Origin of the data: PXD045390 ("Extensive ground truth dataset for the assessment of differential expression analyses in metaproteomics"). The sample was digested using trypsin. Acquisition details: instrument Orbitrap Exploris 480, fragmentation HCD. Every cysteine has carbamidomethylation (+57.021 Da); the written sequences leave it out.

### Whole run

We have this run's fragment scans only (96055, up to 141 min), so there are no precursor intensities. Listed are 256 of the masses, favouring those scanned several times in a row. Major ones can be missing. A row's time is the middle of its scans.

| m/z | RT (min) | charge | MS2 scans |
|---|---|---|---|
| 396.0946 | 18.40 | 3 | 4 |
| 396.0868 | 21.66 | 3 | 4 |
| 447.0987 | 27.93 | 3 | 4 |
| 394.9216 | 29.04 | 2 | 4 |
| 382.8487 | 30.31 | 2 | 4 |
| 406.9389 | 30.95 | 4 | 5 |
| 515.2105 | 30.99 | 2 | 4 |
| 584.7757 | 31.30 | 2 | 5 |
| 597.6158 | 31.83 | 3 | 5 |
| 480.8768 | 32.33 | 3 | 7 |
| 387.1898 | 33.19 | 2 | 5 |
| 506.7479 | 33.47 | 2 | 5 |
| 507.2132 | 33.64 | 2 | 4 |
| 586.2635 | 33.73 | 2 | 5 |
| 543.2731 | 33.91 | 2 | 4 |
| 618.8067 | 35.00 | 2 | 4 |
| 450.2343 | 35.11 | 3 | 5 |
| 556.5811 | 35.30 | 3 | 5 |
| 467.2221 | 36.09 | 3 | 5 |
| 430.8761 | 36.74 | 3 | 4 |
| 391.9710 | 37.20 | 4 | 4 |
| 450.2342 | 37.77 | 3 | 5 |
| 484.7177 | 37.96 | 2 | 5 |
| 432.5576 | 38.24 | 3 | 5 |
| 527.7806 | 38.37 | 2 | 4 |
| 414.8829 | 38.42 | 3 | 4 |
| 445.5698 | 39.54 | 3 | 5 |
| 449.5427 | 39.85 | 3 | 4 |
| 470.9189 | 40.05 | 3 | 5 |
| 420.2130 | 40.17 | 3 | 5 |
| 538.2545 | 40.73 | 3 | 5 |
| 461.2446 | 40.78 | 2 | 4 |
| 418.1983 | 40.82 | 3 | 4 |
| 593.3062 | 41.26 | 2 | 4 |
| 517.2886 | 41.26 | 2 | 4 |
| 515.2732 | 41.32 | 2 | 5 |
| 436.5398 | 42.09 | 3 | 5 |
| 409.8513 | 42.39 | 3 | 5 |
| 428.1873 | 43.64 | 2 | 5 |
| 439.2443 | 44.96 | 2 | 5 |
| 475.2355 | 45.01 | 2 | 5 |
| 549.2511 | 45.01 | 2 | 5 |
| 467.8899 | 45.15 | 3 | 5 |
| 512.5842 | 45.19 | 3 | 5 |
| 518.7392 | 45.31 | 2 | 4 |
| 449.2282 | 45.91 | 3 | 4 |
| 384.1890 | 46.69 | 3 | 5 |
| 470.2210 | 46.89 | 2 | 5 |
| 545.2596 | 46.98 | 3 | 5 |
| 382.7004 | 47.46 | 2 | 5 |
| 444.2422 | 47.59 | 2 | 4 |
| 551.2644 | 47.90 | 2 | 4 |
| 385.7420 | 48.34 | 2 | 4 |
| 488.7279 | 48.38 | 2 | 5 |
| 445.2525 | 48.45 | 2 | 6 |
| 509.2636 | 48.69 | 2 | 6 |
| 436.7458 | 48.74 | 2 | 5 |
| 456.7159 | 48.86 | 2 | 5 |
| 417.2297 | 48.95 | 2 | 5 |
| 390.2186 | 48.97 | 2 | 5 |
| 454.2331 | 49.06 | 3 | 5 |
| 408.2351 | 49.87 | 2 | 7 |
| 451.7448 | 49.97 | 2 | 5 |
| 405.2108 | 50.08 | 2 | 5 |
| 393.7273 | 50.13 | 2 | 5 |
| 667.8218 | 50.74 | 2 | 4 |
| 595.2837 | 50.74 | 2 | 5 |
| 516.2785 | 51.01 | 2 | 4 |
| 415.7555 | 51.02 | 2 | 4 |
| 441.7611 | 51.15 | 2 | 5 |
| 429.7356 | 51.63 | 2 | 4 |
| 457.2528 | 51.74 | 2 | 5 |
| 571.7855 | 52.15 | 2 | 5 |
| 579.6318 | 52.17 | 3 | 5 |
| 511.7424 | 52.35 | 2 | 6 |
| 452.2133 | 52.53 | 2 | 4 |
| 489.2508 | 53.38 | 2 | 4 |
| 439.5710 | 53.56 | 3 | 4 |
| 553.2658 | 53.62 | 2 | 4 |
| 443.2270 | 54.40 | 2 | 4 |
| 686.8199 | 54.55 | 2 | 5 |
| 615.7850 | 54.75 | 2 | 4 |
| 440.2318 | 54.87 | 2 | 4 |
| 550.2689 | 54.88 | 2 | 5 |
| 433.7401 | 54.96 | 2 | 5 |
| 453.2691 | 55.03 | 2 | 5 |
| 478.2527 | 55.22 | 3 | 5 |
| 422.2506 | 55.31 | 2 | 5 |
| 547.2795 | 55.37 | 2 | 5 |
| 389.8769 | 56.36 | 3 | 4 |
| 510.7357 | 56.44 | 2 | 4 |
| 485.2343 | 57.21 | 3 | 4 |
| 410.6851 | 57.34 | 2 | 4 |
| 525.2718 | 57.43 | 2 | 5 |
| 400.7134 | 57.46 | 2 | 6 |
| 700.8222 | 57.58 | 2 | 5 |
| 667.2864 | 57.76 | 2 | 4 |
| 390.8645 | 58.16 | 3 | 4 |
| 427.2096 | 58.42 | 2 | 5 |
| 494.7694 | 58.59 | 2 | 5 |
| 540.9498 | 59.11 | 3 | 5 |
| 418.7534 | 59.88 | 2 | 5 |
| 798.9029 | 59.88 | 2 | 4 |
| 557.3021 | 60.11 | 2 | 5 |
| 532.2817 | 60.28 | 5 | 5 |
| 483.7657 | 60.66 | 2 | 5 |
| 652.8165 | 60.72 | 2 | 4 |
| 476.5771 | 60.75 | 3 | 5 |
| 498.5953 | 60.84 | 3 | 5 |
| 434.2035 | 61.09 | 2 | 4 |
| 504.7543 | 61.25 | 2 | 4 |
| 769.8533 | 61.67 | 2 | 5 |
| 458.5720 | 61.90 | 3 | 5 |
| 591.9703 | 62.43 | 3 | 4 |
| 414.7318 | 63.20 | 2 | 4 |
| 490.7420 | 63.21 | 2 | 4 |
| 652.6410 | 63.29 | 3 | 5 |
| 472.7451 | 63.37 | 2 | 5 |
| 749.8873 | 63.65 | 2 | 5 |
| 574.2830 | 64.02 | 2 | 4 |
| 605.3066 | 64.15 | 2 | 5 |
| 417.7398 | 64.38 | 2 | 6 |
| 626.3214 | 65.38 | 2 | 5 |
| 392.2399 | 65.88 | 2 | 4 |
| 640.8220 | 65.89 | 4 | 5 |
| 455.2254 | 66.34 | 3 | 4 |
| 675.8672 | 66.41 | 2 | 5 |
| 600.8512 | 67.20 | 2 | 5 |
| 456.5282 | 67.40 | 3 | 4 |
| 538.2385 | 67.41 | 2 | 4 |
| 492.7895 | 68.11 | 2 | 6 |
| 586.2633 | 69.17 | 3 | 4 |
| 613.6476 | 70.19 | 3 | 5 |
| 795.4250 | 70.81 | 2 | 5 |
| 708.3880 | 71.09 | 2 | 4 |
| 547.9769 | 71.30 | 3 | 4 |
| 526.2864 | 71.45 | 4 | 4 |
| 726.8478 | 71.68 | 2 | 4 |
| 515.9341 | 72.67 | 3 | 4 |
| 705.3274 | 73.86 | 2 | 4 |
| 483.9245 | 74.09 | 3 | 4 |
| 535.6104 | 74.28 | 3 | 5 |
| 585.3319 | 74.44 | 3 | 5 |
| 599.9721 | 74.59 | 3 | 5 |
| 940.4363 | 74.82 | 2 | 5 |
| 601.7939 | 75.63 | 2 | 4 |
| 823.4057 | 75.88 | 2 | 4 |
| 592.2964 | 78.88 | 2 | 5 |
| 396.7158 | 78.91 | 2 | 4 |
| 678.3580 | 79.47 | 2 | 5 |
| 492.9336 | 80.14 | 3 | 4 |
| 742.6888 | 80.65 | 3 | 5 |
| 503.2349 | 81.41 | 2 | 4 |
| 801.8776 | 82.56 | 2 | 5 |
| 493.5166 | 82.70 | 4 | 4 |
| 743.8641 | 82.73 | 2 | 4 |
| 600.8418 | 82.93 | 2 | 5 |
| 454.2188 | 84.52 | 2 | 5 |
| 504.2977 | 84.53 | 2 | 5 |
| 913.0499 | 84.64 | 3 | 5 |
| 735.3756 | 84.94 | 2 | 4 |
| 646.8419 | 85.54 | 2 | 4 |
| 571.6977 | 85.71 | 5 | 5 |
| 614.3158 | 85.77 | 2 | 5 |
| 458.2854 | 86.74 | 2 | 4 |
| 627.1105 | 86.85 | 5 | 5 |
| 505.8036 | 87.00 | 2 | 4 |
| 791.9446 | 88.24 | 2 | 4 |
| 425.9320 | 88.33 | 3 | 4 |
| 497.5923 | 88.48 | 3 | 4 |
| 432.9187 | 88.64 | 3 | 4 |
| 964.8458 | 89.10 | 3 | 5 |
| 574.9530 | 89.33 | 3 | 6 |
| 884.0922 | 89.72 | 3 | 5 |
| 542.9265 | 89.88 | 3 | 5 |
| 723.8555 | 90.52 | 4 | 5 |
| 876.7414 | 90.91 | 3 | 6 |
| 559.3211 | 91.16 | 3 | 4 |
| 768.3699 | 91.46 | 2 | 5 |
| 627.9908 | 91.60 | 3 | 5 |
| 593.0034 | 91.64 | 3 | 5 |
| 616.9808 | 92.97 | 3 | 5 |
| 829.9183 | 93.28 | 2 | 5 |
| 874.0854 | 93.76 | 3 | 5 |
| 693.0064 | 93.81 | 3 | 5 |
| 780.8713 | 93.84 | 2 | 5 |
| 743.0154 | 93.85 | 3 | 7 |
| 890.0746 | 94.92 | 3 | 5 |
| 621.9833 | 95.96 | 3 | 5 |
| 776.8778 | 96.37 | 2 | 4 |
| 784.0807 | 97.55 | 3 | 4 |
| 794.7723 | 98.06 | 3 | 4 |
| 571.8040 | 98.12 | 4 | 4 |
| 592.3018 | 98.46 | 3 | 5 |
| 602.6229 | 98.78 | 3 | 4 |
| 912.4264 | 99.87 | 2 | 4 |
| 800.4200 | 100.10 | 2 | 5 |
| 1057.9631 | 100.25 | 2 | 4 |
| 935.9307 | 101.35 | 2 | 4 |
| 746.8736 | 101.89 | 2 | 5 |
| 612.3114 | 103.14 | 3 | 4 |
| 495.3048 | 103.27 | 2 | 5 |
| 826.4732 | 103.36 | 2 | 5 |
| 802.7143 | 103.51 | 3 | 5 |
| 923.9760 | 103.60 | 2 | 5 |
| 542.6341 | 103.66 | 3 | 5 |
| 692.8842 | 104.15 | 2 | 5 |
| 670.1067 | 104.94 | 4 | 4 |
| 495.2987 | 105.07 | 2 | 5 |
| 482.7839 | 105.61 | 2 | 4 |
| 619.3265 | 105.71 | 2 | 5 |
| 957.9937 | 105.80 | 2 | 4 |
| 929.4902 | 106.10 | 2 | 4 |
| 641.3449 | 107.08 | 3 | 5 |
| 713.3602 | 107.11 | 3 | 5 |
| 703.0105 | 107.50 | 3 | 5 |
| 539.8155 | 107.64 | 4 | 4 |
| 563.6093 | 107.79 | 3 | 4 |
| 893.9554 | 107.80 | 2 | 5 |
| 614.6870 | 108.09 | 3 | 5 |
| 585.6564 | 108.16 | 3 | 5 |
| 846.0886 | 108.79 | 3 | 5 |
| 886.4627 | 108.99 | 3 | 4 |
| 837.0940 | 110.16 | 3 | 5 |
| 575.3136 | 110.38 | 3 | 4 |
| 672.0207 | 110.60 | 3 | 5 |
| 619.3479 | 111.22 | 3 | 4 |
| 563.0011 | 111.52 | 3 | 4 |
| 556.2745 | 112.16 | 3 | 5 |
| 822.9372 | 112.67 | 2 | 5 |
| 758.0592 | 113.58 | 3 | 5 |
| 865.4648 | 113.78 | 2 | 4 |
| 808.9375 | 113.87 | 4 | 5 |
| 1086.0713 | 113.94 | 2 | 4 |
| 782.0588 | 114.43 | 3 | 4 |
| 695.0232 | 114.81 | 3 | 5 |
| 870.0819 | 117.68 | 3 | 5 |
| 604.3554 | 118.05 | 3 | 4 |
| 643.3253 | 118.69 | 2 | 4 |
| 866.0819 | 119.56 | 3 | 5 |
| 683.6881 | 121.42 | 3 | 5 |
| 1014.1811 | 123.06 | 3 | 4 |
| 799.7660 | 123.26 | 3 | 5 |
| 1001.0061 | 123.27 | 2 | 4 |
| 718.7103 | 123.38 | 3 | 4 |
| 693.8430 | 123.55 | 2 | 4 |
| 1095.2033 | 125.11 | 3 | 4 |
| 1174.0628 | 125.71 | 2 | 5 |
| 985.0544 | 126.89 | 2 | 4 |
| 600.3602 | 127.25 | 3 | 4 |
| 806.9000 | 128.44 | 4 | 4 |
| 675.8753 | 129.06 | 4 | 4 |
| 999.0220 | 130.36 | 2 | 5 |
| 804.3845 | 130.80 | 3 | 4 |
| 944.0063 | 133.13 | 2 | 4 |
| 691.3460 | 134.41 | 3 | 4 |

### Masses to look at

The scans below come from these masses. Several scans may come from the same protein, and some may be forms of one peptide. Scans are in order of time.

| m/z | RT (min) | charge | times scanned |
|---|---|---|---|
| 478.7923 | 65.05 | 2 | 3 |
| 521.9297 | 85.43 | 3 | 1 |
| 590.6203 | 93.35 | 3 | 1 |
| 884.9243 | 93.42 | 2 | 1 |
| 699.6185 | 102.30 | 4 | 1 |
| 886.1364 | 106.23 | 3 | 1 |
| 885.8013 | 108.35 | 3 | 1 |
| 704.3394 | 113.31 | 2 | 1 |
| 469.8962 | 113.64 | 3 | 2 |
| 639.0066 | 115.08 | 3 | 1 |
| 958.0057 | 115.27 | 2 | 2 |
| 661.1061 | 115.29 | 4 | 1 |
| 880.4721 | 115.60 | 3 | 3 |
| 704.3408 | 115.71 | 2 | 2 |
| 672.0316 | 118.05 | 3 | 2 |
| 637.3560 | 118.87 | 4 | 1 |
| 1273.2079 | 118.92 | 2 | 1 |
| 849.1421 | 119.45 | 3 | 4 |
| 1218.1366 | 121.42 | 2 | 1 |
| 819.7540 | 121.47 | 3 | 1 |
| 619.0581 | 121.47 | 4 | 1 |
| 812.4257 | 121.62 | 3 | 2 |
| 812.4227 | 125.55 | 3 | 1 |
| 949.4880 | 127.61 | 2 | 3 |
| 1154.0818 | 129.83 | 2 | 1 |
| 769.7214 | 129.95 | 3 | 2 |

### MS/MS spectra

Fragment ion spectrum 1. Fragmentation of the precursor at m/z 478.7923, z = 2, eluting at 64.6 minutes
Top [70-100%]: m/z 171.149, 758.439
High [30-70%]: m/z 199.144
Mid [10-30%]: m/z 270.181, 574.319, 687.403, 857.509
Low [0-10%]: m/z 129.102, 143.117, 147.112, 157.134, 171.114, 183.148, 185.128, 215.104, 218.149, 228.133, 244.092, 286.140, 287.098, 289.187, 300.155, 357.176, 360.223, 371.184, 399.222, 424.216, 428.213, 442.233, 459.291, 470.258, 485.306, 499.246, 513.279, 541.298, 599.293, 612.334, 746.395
Interpreted peaks: 147.112 y1 +K, 218.149 y2 +A, 289.187 y3 +A, 360.223 y4 +A, 459.291 y5 +V, 574.319 y6 +D, 687.403 y7 +L, 758.439 y8 +A, 857.509 y9 +V, 199.144 b2 +VV, 270.181 b3 +A, 129.102 y1-H2O, 171.149 a2, 143.117 VA-CO internal, 157.134 AL-CO internal, 171.114 VA internal, 185.128 AL internal, 215.104 DV internal, 286.140 DVA internal, 300.155 ALD internal, 357.176 DVAA internal, 399.222 VALD internal
Ranked matches:
  VVALDVAAAK (secure, 99%)

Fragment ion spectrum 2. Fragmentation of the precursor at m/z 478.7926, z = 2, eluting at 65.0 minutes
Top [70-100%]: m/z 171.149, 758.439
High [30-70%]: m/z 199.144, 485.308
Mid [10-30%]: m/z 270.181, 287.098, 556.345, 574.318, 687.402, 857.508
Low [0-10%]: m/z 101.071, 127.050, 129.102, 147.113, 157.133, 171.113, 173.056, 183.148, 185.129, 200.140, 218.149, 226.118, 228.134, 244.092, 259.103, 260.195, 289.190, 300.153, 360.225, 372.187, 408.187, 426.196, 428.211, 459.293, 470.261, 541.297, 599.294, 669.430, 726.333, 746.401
The same precursor as scan 1 and at about the same time. The peaks in common include that scan's y2, y3, y4, y5, y6, y7, y8 and y9.
Interpreted peaks: 147.113 y1 +K, 218.149 y2 +A, 289.190 y3 +A, 360.225 y4 +A, 459.293 y5 +V, 574.318 y6 +D, 687.402 y7 +L, 758.439 y8 +A, 857.508 y9 +V, 199.144 b2 +VV, 270.181 b3 +A, 129.102 y1-H2O, 200.140 y2-H2O, 171.149 a2, 157.133 AL-CO internal, 171.113 VA internal, 185.129 AL internal, 300.153 ALD internal
Ranked matches:
  VVALDVAAAK (secure, 99%)

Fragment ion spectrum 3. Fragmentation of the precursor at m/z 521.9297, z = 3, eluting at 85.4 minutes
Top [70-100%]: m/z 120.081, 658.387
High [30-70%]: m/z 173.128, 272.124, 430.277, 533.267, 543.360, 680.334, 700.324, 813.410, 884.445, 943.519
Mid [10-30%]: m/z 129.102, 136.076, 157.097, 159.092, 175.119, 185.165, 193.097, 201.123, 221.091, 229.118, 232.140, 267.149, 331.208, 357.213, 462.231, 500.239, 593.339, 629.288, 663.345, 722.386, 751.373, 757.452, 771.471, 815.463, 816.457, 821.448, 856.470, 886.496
Interpreted peaks: 175.119 y1 +R, 232.140 y2 +G, 462.231 y4 +TE, 533.267 y5 +A, 680.334 y6 +F, 751.373 y7 +A, 629.288 b5, 700.324 b6 +A, 813.410 b7 +L, 884.445 b8 +A, 120.081 imm. F
Ranked matches:
  RDLDEALAFATEGR (secure, 99%)
Apparently also in the isolation window: VGDLDLVVGR [z=2] - 157.097 b2, 272.124 b3, 331.208 y3, 430.277 y4, 543.360 y5, 658.387 y6, 771.471 y7, 886.496 y8, 943.519 y9

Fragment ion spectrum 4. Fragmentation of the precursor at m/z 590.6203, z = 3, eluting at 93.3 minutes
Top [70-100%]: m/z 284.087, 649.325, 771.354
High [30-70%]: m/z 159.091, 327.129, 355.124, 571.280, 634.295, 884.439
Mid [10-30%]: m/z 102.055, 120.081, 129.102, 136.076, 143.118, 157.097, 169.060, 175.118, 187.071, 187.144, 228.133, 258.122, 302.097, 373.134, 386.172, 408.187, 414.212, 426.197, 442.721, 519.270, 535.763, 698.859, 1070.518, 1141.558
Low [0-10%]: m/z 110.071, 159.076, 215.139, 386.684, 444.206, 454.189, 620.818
Interpreted peaks: 175.118 y1 +R, 519.270 y4 +ACL, 634.295 y5 +D, 771.354 y6 +H, 884.439 y7 +L, 442.721 y7^2, 1070.518 y8 +W, 535.763 y8^2, 1141.558 y9 +A, 571.280 y9^2, 620.818 y10^2 +V, 649.325 y11^2 +G, 698.859 y12^2 +V, 187.071 b2 +EG, 302.097 b3 +D, 373.134 b4 +A, 169.060 b2-H2O, 284.087 b3-H2O, 355.124 b4-H2O, 454.189 b5-H2O, 102.055 a1, 159.076 a2, 129.102 VG-CO internal, 157.097 VG internal, 228.133 AVG internal, 258.122 AW internal, 414.212 GVAW internal, 110.071 imm. H, 159.091 imm. W
Ranked matches:
  EGDAVGVAWLHDACLR picked at isotope +1 (secure, 99%)

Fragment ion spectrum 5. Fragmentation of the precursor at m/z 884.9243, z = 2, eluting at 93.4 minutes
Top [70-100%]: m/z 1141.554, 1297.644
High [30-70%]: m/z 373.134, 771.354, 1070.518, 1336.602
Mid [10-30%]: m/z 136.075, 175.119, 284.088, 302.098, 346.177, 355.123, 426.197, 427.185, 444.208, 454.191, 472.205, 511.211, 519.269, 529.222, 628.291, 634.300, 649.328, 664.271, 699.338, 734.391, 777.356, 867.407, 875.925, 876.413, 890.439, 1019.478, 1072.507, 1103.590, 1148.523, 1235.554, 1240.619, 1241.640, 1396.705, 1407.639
Interpreted peaks: 175.119 y1 +R, 519.269 y4 +ACL, 634.300 y5 +D, 771.354 y6 +H, 1070.518 y8 +WL, 1141.554 y9 +A, 1240.619 y10 +V, 1297.644 y11 +G, 649.328 y11^2, 1396.705 y12 +V, 302.098 b3 +EGD, 373.134 b4 +A, 472.205 b5 +V, 529.222 b6 +G, 628.291 b7 +V, 699.338 b8 +A, 284.088 b3-H2O, 355.123 b4-H2O, 454.191 b5-H2O, 511.211 b6-H2O, 867.407 b9-H2O, 444.208 a5, 875.925 parent-H2O^2, 876.413 parent-NH3^2
Ranked matches:
  EGDAVGVAWLHDACLR (secure, 99%)
Apparently also in the isolation window: ISYATSEELLEEACR [z=2] - 664.271 y5, 777.356 y6, 890.439 y7, 1019.478 y8, 1148.523 y9, 1235.554 y10, 1336.602 y11, 1407.639 y12

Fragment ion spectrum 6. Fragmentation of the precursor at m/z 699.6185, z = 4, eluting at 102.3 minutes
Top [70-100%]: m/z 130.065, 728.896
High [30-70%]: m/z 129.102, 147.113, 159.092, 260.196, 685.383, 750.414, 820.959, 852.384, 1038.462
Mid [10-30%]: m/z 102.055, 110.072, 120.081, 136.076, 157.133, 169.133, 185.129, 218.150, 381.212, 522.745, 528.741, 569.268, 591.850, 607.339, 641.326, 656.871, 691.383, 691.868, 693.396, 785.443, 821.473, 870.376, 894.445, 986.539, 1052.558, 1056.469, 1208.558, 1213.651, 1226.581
Interpreted peaks: 147.113 y1 +K, 218.150 y2 +A, 381.212 y3 +Y, 693.396 y6 +AIQ, 986.539 y9 +GHV, 607.339 y12^2 +GGL, 656.871 y13^2 +V, 685.383 y14^2 +G, 728.896 y15^2 +S, 785.443 y16^2 +I, 820.959 y17^2 +A, 1056.469 b9, 528.741 b9^2, 1226.581 b11 +VA, 129.102 y1-H2O, 569.268 b5-H2O, 852.384 b8-H2O, 1038.462 b9-H2O, 1208.558 b11-H2O, 102.055 a1, 157.133 AI-CO internal, 185.129 AI internal, 110.072 imm. H, 136.076 imm. Y, 159.092 imm. W
Ranked matches:
  ETEARPGEWVAISGVGGLGHVAIQYAK (probable, 90%)

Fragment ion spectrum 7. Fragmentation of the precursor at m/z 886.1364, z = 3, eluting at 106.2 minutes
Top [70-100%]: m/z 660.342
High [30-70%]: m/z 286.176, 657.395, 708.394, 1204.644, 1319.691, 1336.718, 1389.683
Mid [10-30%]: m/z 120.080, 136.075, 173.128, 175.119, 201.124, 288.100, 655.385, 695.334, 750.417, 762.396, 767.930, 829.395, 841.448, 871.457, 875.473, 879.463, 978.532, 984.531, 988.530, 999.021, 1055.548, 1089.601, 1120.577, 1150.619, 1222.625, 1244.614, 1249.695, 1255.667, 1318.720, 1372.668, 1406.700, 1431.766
Interpreted peaks: 175.119 y1 +R, 1222.625 y11, 1319.691 y12 +P, 660.342 y12^2, 1406.700 y13 +S, 201.124 b2 +VT, 879.463 b10, 978.532 b11 +V, 1150.619 b13 +TA, 1249.695 b14 +V, 1336.718 b15 +S, 1389.683 y13-NH3, 695.334 y13-NH3^2, 1318.720 b15-H2O, 708.394 b16-H2O^2, 173.128 a2, 120.080 imm. F
Ranked matches:
  VTSGGAHGVLVTAVSPPAFSQALSM[Oxidation]VR picked at isotope +1 (probable, 90%)

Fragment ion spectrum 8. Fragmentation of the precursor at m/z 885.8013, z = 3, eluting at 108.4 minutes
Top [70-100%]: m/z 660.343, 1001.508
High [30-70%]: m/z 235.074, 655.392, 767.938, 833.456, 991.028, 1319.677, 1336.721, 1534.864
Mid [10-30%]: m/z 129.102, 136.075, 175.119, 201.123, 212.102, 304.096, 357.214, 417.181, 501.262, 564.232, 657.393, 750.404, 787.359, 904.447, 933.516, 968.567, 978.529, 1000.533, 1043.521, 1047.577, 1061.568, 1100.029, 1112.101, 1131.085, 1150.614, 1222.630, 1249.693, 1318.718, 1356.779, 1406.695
Interpreted peaks: 175.119 y1 +R, 1222.630 y11, 1319.677 y12 +P, 660.343 y12^2, 1406.695 y13 +S, 201.123 b2 +VT, 978.529 b11, 1150.614 b13 +TA, 1249.693 b14 +V, 1336.721 b15 +S, 1061.568 b12-H2O, 1318.718 b15-H2O
Ranked matches:
  VTSGGAHGVLVTAVSPPAFSQALSM[Oxidation]VR (probable, 90%)
Apparently also in the isolation window: M[Oxidation]SSIEIDTVMPQDLINAKPAAAAVR [z=3] - 235.074 b2, 564.232 b5, 655.392 y7, 968.567 y10, 1534.864 y15

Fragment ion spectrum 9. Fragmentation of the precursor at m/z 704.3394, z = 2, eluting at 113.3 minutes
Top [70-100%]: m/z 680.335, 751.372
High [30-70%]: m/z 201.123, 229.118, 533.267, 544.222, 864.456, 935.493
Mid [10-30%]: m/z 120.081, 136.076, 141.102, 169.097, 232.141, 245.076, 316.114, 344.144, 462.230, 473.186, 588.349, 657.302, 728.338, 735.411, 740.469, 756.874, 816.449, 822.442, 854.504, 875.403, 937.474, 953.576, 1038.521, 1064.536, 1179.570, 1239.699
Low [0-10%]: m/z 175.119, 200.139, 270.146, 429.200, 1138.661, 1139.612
Compared with scan 3, the neutral mass is about 156.10 Da lighter. Shared peaks include that scan's y1, y2, y4, y5, y6 and y7. Shifted by that mass: that scan's b5 to 473.186 (b4 here), b6 to 544.222 (b5 here), b7 to 657.302 (b6 here), b8 to 728.338 (b7 here).
Interpreted peaks: 175.119 y1 +R, 232.141 y2 +G, 462.230 y4 +TE, 533.267 y5 +A, 680.335 y6 +F, 751.372 y7 +A, 864.456 y8 +L, 935.493 y9 +A, 1064.536 y10 +E, 1179.570 y11 +D, 229.118 b2 +DL, 344.144 b3 +D, 473.186 b4 +E, 544.222 b5 +A, 657.302 b6 +L, 728.338 b7 +A, 201.123 a2, 245.076 DE internal, 316.114 DEA internal, 429.200 LDEA internal, 120.081 imm. F
Ranked matches:
  DLDEALAFATEGR (secure, 99%)

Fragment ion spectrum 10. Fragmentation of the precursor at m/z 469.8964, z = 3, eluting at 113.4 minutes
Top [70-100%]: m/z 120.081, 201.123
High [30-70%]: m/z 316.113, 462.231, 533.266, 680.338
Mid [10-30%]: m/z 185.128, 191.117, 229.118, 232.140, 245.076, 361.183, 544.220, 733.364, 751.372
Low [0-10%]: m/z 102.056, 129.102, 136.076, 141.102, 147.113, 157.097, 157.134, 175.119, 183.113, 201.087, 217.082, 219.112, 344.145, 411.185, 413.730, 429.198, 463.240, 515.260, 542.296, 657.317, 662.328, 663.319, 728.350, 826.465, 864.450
The same neutral mass as scan 9, at another charge and at about the same time. Shared peaks include that scan's b7, y1, y2, y4, y5, y6, y7 and y8.
Interpreted peaks: 175.119 y1 +R, 232.140 y2 +G, 361.183 y3 +E, 462.231 y4 +T, 533.266 y5 +A, 680.338 y6 +F, 751.372 y7 +A, 864.450 y8 +L, 229.118 b2 +DL, 344.145 b3 +D, 544.220 b5 +EA, 657.317 b6 +L, 728.350 b7 +A, 515.260 y5-H2O, 662.328 y6-H2O, 663.319 y6-NH3, 733.364 y7-H2O, 201.123 a2, 157.134 AL-CO internal, 185.128 AL internal, 191.117 AF-CO internal, 201.087 EA internal, 217.082 DE-CO internal, 219.112 AF internal, 245.076 DE internal, 316.113 DEA internal, 429.198 LDEA internal, 102.056 imm. E, 120.081 imm. F
Ranked matches:
  DLDEALAFATEGR (secure, 99%)

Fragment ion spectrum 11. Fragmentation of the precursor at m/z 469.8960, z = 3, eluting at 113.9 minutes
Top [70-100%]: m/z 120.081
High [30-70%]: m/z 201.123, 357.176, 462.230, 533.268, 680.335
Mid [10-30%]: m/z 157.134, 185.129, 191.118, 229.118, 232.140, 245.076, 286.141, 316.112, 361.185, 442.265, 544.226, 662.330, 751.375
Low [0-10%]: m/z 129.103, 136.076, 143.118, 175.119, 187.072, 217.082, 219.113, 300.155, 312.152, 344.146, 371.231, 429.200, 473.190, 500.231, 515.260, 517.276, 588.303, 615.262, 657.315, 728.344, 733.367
Same precursor as scan 10 and at about the same time. Shared peaks include that scan's b7, y1, y2, y3, y4, y5, y6 and y7.
Interpreted peaks: 175.119 y1 +R, 232.140 y2 +G, 361.185 y3 +E, 462.230 y4 +T, 533.268 y5 +A, 680.335 y6 +F, 751.375 y7 +A, 229.118 b2 +DL, 344.146 b3 +D, 473.190 b4 +E, 544.226 b5 +A, 657.315 b6 +L, 728.344 b7 +A, 515.260 y5-H2O, 662.330 y6-H2O, 733.367 y7-H2O, 201.123 a2, 157.134 AL-CO internal, 185.129 AL internal, 187.072 EG internal, 191.118 AF-CO internal, 217.082 DE-CO internal, 219.113 AF internal, 245.076 DE internal, 316.112 DEA internal, 429.200 LDEA internal, 120.081 imm. F
Ranked matches:
  DLDEALAFATEGR (secure, 99%)

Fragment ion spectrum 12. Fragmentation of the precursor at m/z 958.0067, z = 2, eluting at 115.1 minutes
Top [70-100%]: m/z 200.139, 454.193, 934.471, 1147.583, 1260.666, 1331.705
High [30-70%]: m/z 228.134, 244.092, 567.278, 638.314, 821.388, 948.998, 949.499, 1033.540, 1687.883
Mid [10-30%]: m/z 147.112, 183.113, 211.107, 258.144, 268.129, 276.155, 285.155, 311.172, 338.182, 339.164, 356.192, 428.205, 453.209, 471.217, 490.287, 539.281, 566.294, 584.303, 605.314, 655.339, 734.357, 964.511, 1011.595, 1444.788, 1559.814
Interpreted peaks: 147.112 y1 +K, 276.155 y2 +E, 490.287 y4 +TI, 605.314 y5 +D, 734.357 y6 +E, 821.388 y7 +S, 934.471 y8 +L, 1033.540 y9 +V, 1147.583 y10 +N, 1260.666 y11 +L, 1331.705 y12 +A, 1444.788 y13 +L, 1559.814 y14 +D, 1687.883 y16 +GA, 228.134 b2 +QV, 285.155 b3 +G, 356.192 b4 +A, 471.217 b5 +D, 584.303 b6 +L, 655.339 b7 +A, 258.144 y2-H2O, 211.107 b2-NH3, 268.129 b3-NH3, 338.182 b4-H2O, 339.164 b4-NH3, 453.209 b5-H2O, 454.193 b5-NH3, 566.294 b6-H2O, 567.278 b6-NH3, 638.314 b7-NH3, 964.511 b10-NH3, 200.139 a2, 948.998 parent-H2O^2, 949.499 parent-NH3^2, 244.092 GAD internal
Ranked matches:
  QVGADLALNVLSEDTIEK (secure, 99%)

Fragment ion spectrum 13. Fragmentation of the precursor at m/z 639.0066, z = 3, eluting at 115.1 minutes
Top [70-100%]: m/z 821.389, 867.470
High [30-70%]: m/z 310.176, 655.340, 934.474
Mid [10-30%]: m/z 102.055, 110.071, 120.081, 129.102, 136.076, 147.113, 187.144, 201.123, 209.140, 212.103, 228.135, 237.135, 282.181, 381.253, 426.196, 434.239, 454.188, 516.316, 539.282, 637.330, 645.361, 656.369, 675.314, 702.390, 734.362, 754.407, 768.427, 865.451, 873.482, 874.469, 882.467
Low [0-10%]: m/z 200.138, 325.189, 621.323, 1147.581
The same neutral mass as scan 12, in a different charge state and at about the same time. Recurring here: that scan's b2, b7, y1, y6, y7, y8 and y10.
Interpreted peaks: 147.113 y1 +K, 734.362 y6, 821.389 y7 +S, 934.474 y8 +L, 1147.581 y10 +NV, 228.135 b2 +QV, 655.340 b7, 768.427 b8 +L, 882.467 b9 +N, 129.102 y1-H2O, 237.135 y4-NH3^2, 454.188 b5-NH3, 637.330 b7-H2O, 865.451 b9-NH3, 200.138 a2, 102.055 imm. E
Ranked matches:
  QVGADLALNVLSEDTIEK (probable, 90%)

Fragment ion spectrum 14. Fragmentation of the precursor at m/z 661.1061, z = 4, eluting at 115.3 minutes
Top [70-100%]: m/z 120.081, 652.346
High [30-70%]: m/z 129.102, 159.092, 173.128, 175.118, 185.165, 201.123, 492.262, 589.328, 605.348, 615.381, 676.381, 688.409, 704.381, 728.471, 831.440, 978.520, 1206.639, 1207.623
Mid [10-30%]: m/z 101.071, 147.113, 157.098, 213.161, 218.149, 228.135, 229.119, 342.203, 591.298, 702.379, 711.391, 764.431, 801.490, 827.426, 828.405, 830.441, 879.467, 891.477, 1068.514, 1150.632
Interpreted peaks: 175.118 y1 +R, 492.262 y4 +SMV, 605.348 y5 +L, 676.381 y6 +A, 891.477 y8 +SQ, 1206.639 y11 +PAF, 652.346 y12^2 +P, 831.440 y16^2, 201.123 b2 +VT, 879.467 b10, 978.520 b11 +V, 1150.632 b13 +TA, 173.128 a2, 129.102 GV-CO internal, 157.098 GV internal, 185.165 VL-CO internal, 213.161 VL internal, 101.071 imm. Q, 120.081 imm. F
Ranked matches:
  VTSGGAHGVLVTAVSPPAFSQALSMVR picked at isotope +2 (probable, 90%)

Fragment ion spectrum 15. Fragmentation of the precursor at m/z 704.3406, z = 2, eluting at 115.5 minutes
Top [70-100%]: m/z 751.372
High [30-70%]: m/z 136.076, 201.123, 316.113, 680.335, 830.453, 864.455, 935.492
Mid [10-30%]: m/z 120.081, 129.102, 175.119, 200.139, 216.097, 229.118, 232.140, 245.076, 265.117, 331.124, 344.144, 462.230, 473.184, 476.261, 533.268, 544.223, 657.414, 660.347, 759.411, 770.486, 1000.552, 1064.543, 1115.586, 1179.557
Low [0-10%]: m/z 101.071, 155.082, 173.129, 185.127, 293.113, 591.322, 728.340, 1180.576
Same neutral mass as scan 11, at another charge, but 2 min later. Shared peaks include scan 11's b5, b7, y1, y2, y4, y5, y6 and y7.
Interpreted peaks: 175.119 y1 +R, 232.140 y2 +G, 462.230 y4 +TE, 533.268 y5 +A, 680.335 y6 +F, 751.372 y7 +A, 864.455 y8 +L, 935.492 y9 +A, 1064.543 y10 +E, 1179.557 y11 +D, 229.118 b2 +DL, 344.144 b3 +D, 473.184 b4 +E, 544.223 b5 +A, 728.340 b7 +LA, 201.123 a2, 185.127 AL internal, 245.076 DE internal, 316.113 DEA internal, 120.081 imm. F
Ranked matches:
  DLDEALAFATEGR (secure, 99%)

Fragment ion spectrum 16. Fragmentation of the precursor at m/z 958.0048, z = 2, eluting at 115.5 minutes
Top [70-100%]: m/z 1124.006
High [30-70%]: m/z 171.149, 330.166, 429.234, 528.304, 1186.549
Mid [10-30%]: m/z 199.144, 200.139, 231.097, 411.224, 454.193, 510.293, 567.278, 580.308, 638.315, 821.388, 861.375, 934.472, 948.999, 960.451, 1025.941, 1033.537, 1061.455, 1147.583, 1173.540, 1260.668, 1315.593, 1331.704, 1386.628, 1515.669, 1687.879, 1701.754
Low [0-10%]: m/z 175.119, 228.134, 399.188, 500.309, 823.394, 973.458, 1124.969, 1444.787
The same neutral mass as scan 13, at another charge and at about the same time. Shared peaks include that scan's b2, y7, y8 and y10.
Interpreted peaks: 821.388 y7, 934.472 y8 +L, 1033.537 y9 +V, 1147.583 y10 +N, 1260.668 y11 +L, 1331.704 y12 +A, 1444.787 y13 +L, 1687.879 y16 +GAD, 228.134 b2 +QV, 454.193 b5-NH3, 567.278 b6-NH3, 638.315 b7-NH3, 200.139 a2, 948.999 parent-H2O^2, 330.166 LSE internal
Ranked matches:
  QVGADLALNVLSEDTIEK (probable, 90%)
Apparently also in the isolation window: VVTEVVPVSDFWEAEPEHQDYLER [z=3] - 175.119 y1, 199.144 b2, 429.234 b4, 528.304 b5, 580.308 y4, 823.394 y6, 960.451 y7, 1186.549 y9, 1315.593 y10, 1386.628 y11, 1515.669 y12, 1701.754 y13

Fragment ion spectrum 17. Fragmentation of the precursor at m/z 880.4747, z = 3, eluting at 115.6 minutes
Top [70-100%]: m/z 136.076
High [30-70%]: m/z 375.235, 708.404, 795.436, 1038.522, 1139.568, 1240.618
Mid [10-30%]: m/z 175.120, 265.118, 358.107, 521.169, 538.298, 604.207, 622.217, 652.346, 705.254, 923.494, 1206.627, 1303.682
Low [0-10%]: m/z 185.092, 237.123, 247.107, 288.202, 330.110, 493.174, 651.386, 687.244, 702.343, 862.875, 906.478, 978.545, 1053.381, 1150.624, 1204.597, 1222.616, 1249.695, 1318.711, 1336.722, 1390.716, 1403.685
Against scan 8, this peptide measures about 15.98 Da lighter. The peaks in common include that scan's b11, b13, b14, b15 and y1. Shifted by that mass, divided by the ion's charge: that scan's y11 to 1206.627, y12 to 1303.682, y12^2 to 652.346, y13 to 1390.716.
Interpreted peaks: 175.120 y1 +R, 1206.627 y11, 1303.682 y12 +P, 652.346 y12^2, 1390.716 y13 +S, 978.545 b11, 1150.624 b13 +TA, 1249.695 b14 +V, 1336.722 b15 +S, 1318.711 b15-H2O
Ranked matches:
  VTSGGAHGVLVTAVSPPAFSQALSMVR (probable, 90%)

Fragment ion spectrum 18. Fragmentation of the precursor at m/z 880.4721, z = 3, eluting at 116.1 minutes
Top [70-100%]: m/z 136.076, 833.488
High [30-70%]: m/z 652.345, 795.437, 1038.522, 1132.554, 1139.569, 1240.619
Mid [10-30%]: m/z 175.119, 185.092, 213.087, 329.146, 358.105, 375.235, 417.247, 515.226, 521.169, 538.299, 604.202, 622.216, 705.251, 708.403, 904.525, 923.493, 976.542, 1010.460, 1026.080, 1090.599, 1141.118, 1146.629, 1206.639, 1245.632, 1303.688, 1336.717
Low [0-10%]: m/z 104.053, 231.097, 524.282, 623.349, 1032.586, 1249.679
The same precursor as scan 17 and at about the same time. Recurring here: that scan's b14, b15, y1, y11, y12 and y12^2.
Interpreted peaks: 175.119 y1 +R, 1038.522 y9, 1206.639 y11 +PA, 1303.688 y12 +P, 652.345 y12^2, 1249.679 b14, 1336.717 b15 +S, 104.053 imm. M
Ranked matches:
  VTSGGAHGVLVTAVSPPAFSQALSMVR (uncertain, 60%)
  another sequence or form (uncertain, 40%)
Apparently also in the isolation window: ETMTEVYRPLYLNQAPLVFTTR [z=3] - 231.097 b2, 524.282 y4, 623.349 y5, 833.488 y7, 904.525 y8, 1010.460 b8, 1032.586 y9, 1146.629 y10

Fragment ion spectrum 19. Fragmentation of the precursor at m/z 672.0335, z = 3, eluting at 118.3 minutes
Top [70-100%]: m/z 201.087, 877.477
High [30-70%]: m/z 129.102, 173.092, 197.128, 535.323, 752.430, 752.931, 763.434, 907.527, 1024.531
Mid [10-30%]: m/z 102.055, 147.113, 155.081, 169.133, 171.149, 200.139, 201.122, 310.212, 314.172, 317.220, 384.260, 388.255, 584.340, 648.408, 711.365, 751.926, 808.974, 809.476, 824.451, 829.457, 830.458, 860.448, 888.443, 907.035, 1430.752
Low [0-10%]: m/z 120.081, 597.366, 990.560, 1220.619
Interpreted peaks: 147.113 y1 +K, 317.220 y3 +GL, 388.255 y4 +A, 535.323 y5 +F, 648.408 y6 +I, 763.434 y7 +D, 877.477 y8 +N, 990.560 y9 +I, 1220.619 y11 +DD, 1430.752 y13 +PL, 201.087 b2 +AE, 314.172 b3 +I, 584.340 b6 +AKA, 1024.531 b10, 129.102 y1-H2O, 860.448 y8-NH3, 173.092 a2, 200.139 AK internal, 384.260 IAKA internal, 102.055 imm. E, 120.081 imm. F
Ranked matches:
  AEIAKAPLDDINDIFAGLK (secure, 99%)

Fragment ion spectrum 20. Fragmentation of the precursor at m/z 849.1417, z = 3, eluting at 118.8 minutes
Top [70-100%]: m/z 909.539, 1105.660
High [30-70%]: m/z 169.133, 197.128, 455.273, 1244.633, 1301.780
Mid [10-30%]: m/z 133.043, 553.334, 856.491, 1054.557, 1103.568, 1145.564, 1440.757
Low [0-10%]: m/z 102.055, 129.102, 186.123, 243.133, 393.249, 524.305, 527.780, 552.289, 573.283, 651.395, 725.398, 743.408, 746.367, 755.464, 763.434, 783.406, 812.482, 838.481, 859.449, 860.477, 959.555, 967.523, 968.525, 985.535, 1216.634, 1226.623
Interpreted peaks: 755.464 y7, 812.482 y8 +G, 909.539 y9 +P, 455.273 y9^2, 1105.660 y11 +PV, 553.334 y11^2, 1301.780 y13 +PV, 651.395 y13^2, 743.408 b7, 856.491 b8 +I, 985.535 b9 +E, 1145.564 b10 +C, 573.283 b10^2, 1244.633 b11 +V, 1440.757 b13 +PV, 129.102 y1-H2O, 725.398 b7-H2O, 838.481 b8-H2O, 967.523 b9-H2O, 1226.623 b11-H2O, 102.055 a1, 1216.634 a11, 169.133 VP-CO internal, 186.123 GK internal, 197.128 VP internal, 243.133 IE internal, 393.249 VPVP internal, 524.305 PLAIE internal, 133.043 imm. C(cam), 968.525 b9-H2O+i
Ranked matches:
  EFGKPLAIECVPVPVPGPGEILVK (probable, 90%)

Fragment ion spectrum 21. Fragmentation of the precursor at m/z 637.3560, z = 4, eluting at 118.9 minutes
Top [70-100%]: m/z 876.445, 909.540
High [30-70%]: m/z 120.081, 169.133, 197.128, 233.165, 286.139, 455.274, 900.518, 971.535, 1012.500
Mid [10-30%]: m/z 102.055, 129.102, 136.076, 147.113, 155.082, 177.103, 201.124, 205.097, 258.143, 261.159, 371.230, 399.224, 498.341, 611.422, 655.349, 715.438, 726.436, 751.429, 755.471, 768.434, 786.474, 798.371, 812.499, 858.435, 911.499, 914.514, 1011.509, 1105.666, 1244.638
Interpreted peaks: 147.113 y1 +K, 755.471 y7, 812.499 y8 +G, 909.540 y9 +P, 455.274 y9^2, 1105.666 y11 +PV, 1244.638 b11, 129.102 y1-H2O, 655.349 b6-NH3, 102.055 a1, 120.081 imm. F
Ranked matches:
  EFGKPLAIECVPVPVPGPGEILVK picked at isotope +1 (probable, 90%)

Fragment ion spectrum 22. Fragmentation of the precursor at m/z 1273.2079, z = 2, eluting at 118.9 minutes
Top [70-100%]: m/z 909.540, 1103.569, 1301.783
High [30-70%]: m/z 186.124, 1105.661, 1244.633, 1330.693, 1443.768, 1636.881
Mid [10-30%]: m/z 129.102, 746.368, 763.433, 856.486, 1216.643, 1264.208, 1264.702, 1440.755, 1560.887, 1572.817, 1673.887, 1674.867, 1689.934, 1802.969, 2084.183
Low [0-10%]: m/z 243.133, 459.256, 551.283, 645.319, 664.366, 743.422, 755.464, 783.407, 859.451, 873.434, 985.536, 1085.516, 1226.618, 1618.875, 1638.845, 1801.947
The same neutral mass as scan 20, in a different charge state and at about the same time. Recurring here: that scan's b8, b9, b11, b13, y7, y9, y11 and y13.
Interpreted peaks: 755.464 y7, 909.540 y9 +PG, 1105.661 y11 +PV, 1301.783 y13 +PV, 1560.887 y15 +CV, 1689.934 y16 +E, 2084.183 y20, 856.486 b8, 985.536 b9 +E, 1244.633 b11 +CV, 1440.755 b13 +PV, 1636.881 b15 +PV, 129.102 y1-H2O, 1226.618 b11-H2O, 1618.875 b15-H2O, 1216.643 a11, 1264.208 parent-H2O^2, 1264.702 parent-NH3^2, 186.124 GK internal, 551.283 PGPGEI internal
Ranked matches:
  EFGKPLAIECVPVPVPGPGEILVK (probable, 90%)
Apparently also in the isolation window: IELSSSQQTEINLPFITADASGPK [z=2] - 243.133 b2, 459.256 y5, 645.319 y7, 746.368 y8, 859.451 y9, 873.434 b8, 1103.569 y11, 1330.693 y13, 1572.817 y15

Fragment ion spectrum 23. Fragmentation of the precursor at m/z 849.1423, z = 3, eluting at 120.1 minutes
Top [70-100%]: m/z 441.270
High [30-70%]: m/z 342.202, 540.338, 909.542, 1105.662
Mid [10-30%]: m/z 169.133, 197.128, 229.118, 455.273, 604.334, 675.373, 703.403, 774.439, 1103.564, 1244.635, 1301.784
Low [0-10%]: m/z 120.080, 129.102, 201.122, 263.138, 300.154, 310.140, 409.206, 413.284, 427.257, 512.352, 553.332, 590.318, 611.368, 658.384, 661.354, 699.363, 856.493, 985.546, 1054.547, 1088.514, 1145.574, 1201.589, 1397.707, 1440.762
The same precursor as scan 20. Recurring here: scan 20's b10, b11, b13, y9, y9^2, y11, y11^2 and y13.
Interpreted peaks: 909.542 y9, 455.273 y9^2, 1105.662 y11 +PV, 553.332 y11^2, 1301.784 y13 +PV, 856.493 b8, 985.546 b9 +E, 1145.574 b10 +C, 1244.635 b11 +V, 1440.762 b13 +PV, 129.102 y1-H2O, 300.154 GEI internal, 427.257 LAIE internal, 120.080 imm. F
Ranked matches:
  EFGKPLAIECVPVPVPGPGEILVK (probable, 90%)

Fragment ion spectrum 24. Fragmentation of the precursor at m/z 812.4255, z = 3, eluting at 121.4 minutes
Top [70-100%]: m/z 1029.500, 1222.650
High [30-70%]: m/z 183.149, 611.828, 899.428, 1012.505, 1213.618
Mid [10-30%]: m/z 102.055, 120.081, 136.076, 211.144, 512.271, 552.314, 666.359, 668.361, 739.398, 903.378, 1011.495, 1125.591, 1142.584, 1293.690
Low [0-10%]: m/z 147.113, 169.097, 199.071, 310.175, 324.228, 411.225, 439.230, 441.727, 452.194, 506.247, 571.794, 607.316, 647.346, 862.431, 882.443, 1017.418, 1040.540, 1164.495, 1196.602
Interpreted peaks: 147.113 y1 +K, 310.175 y2 +Y, 411.225 y3 +T, 512.271 y4 +T, 668.361 y6 +GV, 739.398 y7 +A, 899.428 y8 +C, 1012.505 y9 +L, 1125.591 y10 +I, 1222.650 y11 +P, 611.828 y11^2, 1293.690 y12 +A, 647.346 y12^2, 211.144 b2 +LP, 552.314 b5 +QNV, 666.359 b6 +N, 1029.500 b9 +FSE, 1142.584 b10 +I, 1213.618 b11 +A, 882.443 b8-H2O, 1011.495 b9-H2O, 1196.602 b11-NH3, 183.149 a2, 169.097 AP internal, 324.228 PIL internal, 439.230 PQNV internal, 102.055 imm. E, 120.081 imm. F, 136.076 imm. Y
Ranked matches:
  LPQNVNFSEIAPILCAGVTTYK (secure, 99%)
Apparently also in the isolation window: LPDPFAVATQYAFNPDNSDEAR [z=3] - 903.378 y8, 1017.418 y9, 1040.540 b10, 1164.495 y10

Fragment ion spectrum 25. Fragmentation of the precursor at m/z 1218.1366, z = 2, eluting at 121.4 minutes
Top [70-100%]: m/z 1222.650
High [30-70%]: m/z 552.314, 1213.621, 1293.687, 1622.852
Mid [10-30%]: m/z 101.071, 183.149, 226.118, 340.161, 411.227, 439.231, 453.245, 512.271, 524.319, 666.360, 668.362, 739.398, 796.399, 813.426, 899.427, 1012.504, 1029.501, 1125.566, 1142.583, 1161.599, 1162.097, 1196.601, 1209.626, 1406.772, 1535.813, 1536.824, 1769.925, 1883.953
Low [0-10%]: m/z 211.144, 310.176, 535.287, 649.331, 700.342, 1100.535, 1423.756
The same neutral mass as scan 24, in a different charge state and at about the same time. Recurring here: that scan's y3, y4, y6, y7, y8, y9, y11 and y12.
Interpreted peaks: 310.176 y2 +YK, 411.227 y3 +T, 512.271 y4 +T, 668.362 y6 +GV, 739.398 y7 +A, 899.427 y8 +C, 1012.504 y9 +L, 1222.650 y11 +PI, 1293.687 y12 +A, 1406.772 y13 +I, 1535.813 y14 +E, 1622.852 y15 +S, 1769.925 y16 +F, 1883.953 y17 +N, 1161.599 y21^2, 211.144 b2 +LP, 453.245 b4 +QN, 552.314 b5 +V, 666.360 b6 +N, 813.426 b7 +F, 1029.501 b9 +SE, 1142.583 b10 +I, 1213.621 b11 +A, 1423.756 b13 +PI, 535.287 b5-NH3, 649.331 b6-NH3, 796.399 b7-NH3, 1125.566 b10-NH3, 1196.601 b11-NH3, 183.149 a2, 524.319 a5, 1209.626 parent-NH3^2, 226.118 PQ internal, 340.161 PQN internal, 439.231 PQNV internal, 700.342 PQNVNF internal, 101.071 imm. Q, 1162.097 y21^2+i, 1536.824 y14+i
Ranked matches:
  LPQNVNFSEIAPILCAGVTTYK (secure, 99%)

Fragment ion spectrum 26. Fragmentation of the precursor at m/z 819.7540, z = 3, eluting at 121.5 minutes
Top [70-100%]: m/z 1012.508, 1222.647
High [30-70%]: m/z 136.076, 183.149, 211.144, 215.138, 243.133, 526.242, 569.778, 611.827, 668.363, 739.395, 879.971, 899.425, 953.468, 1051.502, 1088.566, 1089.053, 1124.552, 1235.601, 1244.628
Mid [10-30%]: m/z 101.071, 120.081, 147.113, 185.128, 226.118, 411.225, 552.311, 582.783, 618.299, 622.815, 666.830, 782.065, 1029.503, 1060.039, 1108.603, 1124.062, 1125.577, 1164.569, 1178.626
Against scan 25, the neutral mass is about 21.98 Da heavier. Shared peaks include scan 25's b2, b5, y3, y6, y7, y8, y9 and y11. Shifted by that mass: that scan's b9 to 1051.502, b10 to 1164.569, b11 to 1235.601.
Interpreted peaks: 147.113 y1 +K, 411.225 y3 +TY, 668.363 y6 +GVT, 739.395 y7 +A, 899.425 y8 +C, 1012.508 y9 +L, 1125.577 y10 +I, 1222.647 y11 +P, 611.827 y11^2, 953.468 y17^2, 1060.039 y19^2 +NV, 1124.062 y20^2 +Q, 211.144 b2 +LP, 552.311 b5 +QNV, 1051.502 b9, 1164.569 b10 +I, 1235.601 b11 +A, 183.149 a2, 185.128 IA internal, 226.118 PQ internal, 101.071 imm. Q, 120.081 imm. F, 136.076 imm. Y
Ranked matches:
  LPQNVNFSEIAPILCAGVTTYK + a sodium ion in place of a proton (+21.982 Da) (site open) (probable, 90%)

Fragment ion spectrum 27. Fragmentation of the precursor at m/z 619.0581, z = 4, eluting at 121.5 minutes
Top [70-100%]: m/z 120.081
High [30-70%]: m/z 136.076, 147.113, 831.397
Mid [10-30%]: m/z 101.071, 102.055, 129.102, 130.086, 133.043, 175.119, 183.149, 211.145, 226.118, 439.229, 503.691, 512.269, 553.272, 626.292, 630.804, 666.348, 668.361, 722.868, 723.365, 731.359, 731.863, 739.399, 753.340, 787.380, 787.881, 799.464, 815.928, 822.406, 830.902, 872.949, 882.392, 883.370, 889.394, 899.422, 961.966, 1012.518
Interpreted peaks: none
Ranked matches: not identified

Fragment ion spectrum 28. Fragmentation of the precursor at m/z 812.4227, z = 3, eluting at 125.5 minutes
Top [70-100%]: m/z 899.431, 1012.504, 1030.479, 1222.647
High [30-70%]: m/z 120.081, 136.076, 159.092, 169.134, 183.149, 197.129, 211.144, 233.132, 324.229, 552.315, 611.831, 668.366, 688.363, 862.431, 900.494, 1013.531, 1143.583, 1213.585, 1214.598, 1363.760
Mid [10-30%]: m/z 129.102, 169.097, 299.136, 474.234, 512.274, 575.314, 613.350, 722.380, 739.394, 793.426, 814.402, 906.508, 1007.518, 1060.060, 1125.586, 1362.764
Same precursor as scan 24, but 4 min later. The peaks in common include that scan's y4, y6, y7, y8, y9, y10, y11 and y11^2.
Interpreted peaks: 512.274 y4, 668.366 y6 +GV, 739.394 y7 +A, 899.431 y8 +C, 1012.504 y9 +L, 1125.586 y10 +I, 1222.647 y11 +P, 611.831 y11^2, 211.144 b2 +LP, 552.315 b5 +QNV, 129.102 y1-H2O, 722.380 y7-NH3, 183.149 a2, 169.097 AP internal, 324.229 PIL internal, 120.081 imm. F, 136.076 imm. Y
Ranked matches:
  LPQNVNFSEIAPILCAGVTTYK (probable, 90%)

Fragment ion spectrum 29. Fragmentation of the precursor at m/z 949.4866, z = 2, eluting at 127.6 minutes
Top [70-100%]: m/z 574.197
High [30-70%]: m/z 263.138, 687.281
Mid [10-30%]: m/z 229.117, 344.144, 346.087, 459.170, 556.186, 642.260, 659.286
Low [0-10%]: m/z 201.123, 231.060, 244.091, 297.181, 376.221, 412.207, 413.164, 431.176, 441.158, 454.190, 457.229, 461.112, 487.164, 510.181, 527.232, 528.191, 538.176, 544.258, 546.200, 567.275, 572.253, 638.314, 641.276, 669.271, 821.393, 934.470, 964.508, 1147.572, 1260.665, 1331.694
Compared with scan 16, the neutral mass is about 17.04 Da lighter. The peaks in common include that scan's y7, y8, y10, y11 and y12.
Interpreted peaks: 821.393 y7, 934.470 y8 +L, 1147.572 y10 +NV, 1260.665 y11 +L, 1331.694 y12 +A, 454.190 b5, 567.275 b6 +L, 638.314 b7 +A, 964.508 b10 +LNV
Ranked matches:
  [Gln->pyro-Glu]-QVGADLALNVLSEDTIEK (probable, 90%)

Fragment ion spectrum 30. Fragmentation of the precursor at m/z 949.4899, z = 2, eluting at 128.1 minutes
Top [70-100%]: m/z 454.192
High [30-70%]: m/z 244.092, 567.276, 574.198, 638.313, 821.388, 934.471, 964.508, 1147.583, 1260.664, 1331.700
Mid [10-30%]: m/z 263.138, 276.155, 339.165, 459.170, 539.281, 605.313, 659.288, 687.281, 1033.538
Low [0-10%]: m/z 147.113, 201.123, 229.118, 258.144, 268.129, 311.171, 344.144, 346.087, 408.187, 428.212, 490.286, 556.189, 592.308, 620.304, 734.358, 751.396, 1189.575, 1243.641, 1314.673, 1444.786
Same precursor as scan 29. Shared peaks include scan 29's b6, b7, b10, y7, y8, y10, y11 and y12.
Interpreted peaks: 147.113 y1 +K, 276.155 y2 +E, 490.286 y4 +TI, 605.313 y5 +D, 734.358 y6 +E, 821.388 y7 +S, 934.471 y8 +L, 1033.538 y9 +V, 1147.583 y10 +N, 1260.664 y11 +L, 1331.700 y12 +A, 1444.786 y13 +L, 268.129 b3 +[Gln->pyro-Glu]-QVG, 339.165 b4 +A, 454.192 b5 +D, 567.276 b6 +L, 638.313 b7 +A, 751.396 b8 +L, 964.508 b10 +NV, 258.144 y2-H2O, 1243.641 y11-NH3, 1314.673 y12-NH3, 620.304 b7-H2O, 311.171 a4, 539.281 a6, 201.123 LS internal, 229.118 DL internal, 244.092 GAD internal
Ranked matches:
  [Gln->pyro-Glu]-QVGADLALNVLSEDTIEK (secure, 99%)

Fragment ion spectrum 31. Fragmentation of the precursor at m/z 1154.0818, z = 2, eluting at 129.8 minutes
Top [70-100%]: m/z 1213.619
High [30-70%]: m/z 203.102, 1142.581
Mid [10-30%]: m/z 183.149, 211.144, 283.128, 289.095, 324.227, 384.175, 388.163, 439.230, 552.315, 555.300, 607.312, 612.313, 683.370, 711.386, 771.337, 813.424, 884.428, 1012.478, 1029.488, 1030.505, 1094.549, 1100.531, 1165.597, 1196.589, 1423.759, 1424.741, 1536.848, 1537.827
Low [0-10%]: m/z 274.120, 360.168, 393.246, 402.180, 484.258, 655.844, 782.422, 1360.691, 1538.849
Relative to scan 28, this peptide measures about 128.10 Da lighter. Shared peaks include scan 28's b2 and b5. Moved by the same mass: scan 28's y4 to 384.175 (y3 here), y8 to 771.337 (y7 here), y11 to 1094.549 (y10 here).
Interpreted peaks: 283.128 y2 +TY, 384.175 y3 +T, 771.337 y7, 884.428 y8 +L, 1094.549 y10 +PI, 1165.597 y11 +A, 211.144 b2 +LP, 552.315 b5 +QNV, 813.424 b7 +NF, 1029.488 b9 +SE, 1142.581 b10 +I, 1213.619 b11 +A, 1423.759 b13 +PI, 1536.848 b14 +L, 1012.478 b9-NH3, 1196.589 b11-NH3, 183.149 a2, 203.102 TT internal, 274.120 LC internal, 289.095 CAG internal, 324.227 PIL internal, 388.163 CAGV internal, 402.180 LCAG internal, 439.230 PQNV internal, 484.258 PILC internal, 612.313 PILCAG internal
Ranked matches:
  LPQNVNFSEIAPILCAGVTTY (secure, 99%)

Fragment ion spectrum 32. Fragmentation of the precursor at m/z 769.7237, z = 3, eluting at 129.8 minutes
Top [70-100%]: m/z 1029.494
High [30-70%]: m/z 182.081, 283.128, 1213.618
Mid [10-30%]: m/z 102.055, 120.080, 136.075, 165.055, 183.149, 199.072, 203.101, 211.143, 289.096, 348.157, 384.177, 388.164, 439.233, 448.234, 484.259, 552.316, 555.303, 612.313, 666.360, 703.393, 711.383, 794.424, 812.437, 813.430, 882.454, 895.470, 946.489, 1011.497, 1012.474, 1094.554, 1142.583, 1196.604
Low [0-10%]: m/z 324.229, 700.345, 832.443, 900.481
The same neutral mass as scan 31, at another charge and at about the same time. Shared peaks include scan 31's b5, b7, b9, b10, b11, y2, y3 and y10.
Interpreted peaks: 182.081 y1 +Y, 283.128 y2 +T, 384.177 y3 +T, 1094.554 y10, 211.143 b2 +LP, 552.316 b5 +QNV, 666.360 b6 +N, 813.430 b7 +F, 1029.494 b9 +SE, 1142.583 b10 +I, 1213.618 b11 +A, 882.454 b8-H2O, 1011.497 b9-H2O, 1012.474 b9-NH3, 1196.604 b11-NH3, 183.149 a2, 203.101 TT internal, 289.096 CAG internal, 324.229 PIL internal, 388.164 CAGV internal, 439.233 PQNV internal, 484.259 PILC internal, 612.313 PILCAG internal, 700.345 PQNVNF internal, 102.055 imm. E, 120.080 imm. F, 136.075 imm. Y
Ranked matches:
  LPQNVNFSEIAPILCAGVTTY (secure, 99%)

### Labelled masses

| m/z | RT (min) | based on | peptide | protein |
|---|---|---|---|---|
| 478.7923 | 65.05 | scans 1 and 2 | VVALDVAAAK | adhA |
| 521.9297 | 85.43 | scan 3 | RDLDEALAFATEGR | adhA |
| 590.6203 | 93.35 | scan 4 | EGDAVGVAWLHDACLR picked at isotope +1 | adhA |
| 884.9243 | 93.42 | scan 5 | EGDAVGVAWLHDACLR | adhA |
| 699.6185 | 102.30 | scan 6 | ETEARPGEWVAISGVGGLGHVAIQYAK | adhA |
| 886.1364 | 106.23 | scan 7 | VTSGGAHGVLVTAVSPPAFSQALSM[Oxidation]VR picked at isotope +1 | adhA |
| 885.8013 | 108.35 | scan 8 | VTSGGAHGVLVTAVSPPAFSQALSM[Oxidation]VR | adhA |
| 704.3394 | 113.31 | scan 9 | DLDEALAFATEGR | adhA |
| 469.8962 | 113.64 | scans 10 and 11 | DLDEALAFATEGR | adhA |
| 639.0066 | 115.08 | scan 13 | QVGADLALNVLSEDTIEK | adhA |
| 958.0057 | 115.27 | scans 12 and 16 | QVGADLALNVLSEDTIEK | adhA |
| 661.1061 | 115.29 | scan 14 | VTSGGAHGVLVTAVSPPAFSQALSMVR picked at isotope +2 | adhA |
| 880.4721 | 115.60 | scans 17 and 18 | VTSGGAHGVLVTAVSPPAFSQALSMVR | adhA |
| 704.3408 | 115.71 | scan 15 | DLDEALAFATEGR | adhA |
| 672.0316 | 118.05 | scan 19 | AEIAKAPLDDINDIFAGLK | adhA |
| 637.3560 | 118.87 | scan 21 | EFGKPLAIECVPVPVPGPGEILVK picked at isotope +1 | adhA |
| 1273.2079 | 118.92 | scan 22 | EFGKPLAIECVPVPVPGPGEILVK | adhA |
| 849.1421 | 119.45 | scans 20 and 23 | EFGKPLAIECVPVPVPGPGEILVK | adhA |
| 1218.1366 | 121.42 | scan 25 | LPQNVNFSEIAPILCAGVTTYK | adhA |
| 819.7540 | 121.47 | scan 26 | LPQNVNFSEIAPILCAGVTTYK plus a sodium ion in place of a proton (+21.982 Da), site not determined | adhA |
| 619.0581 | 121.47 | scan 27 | unassigned | - |
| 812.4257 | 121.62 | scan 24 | LPQNVNFSEIAPILCAGVTTYK | adhA |
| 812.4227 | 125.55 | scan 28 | LPQNVNFSEIAPILCAGVTTYK | adhA |
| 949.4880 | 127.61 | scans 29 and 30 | [Gln->pyro-Glu]-QVGADLALNVLSEDTIEK | adhA |
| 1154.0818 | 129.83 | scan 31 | LPQNVNFSEIAPILCAGVTTY | adhA |
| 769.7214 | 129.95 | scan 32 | LPQNVNFSEIAPILCAGVTTY | adhA |

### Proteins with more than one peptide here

- Scans 1, 2, 3, 4, 5, 6, 7, 8, 9, 10, 11, 12, 13, 14, 15, 16, 17, 19, 20, 21, 22, 23, 24, 25, 26, 28, 29, 30, 31 and 32: 11 peptides of alcohol dehydrogenase (adhA, Q1M8J4, Rhizobium johnstonii). These scans cover residues 13-36, 84-99, 139-160, 164-190, 196-205, 211-228, 232-258, 296-309 and 312-330 of its 357 residues. Scan 18 may belong here too.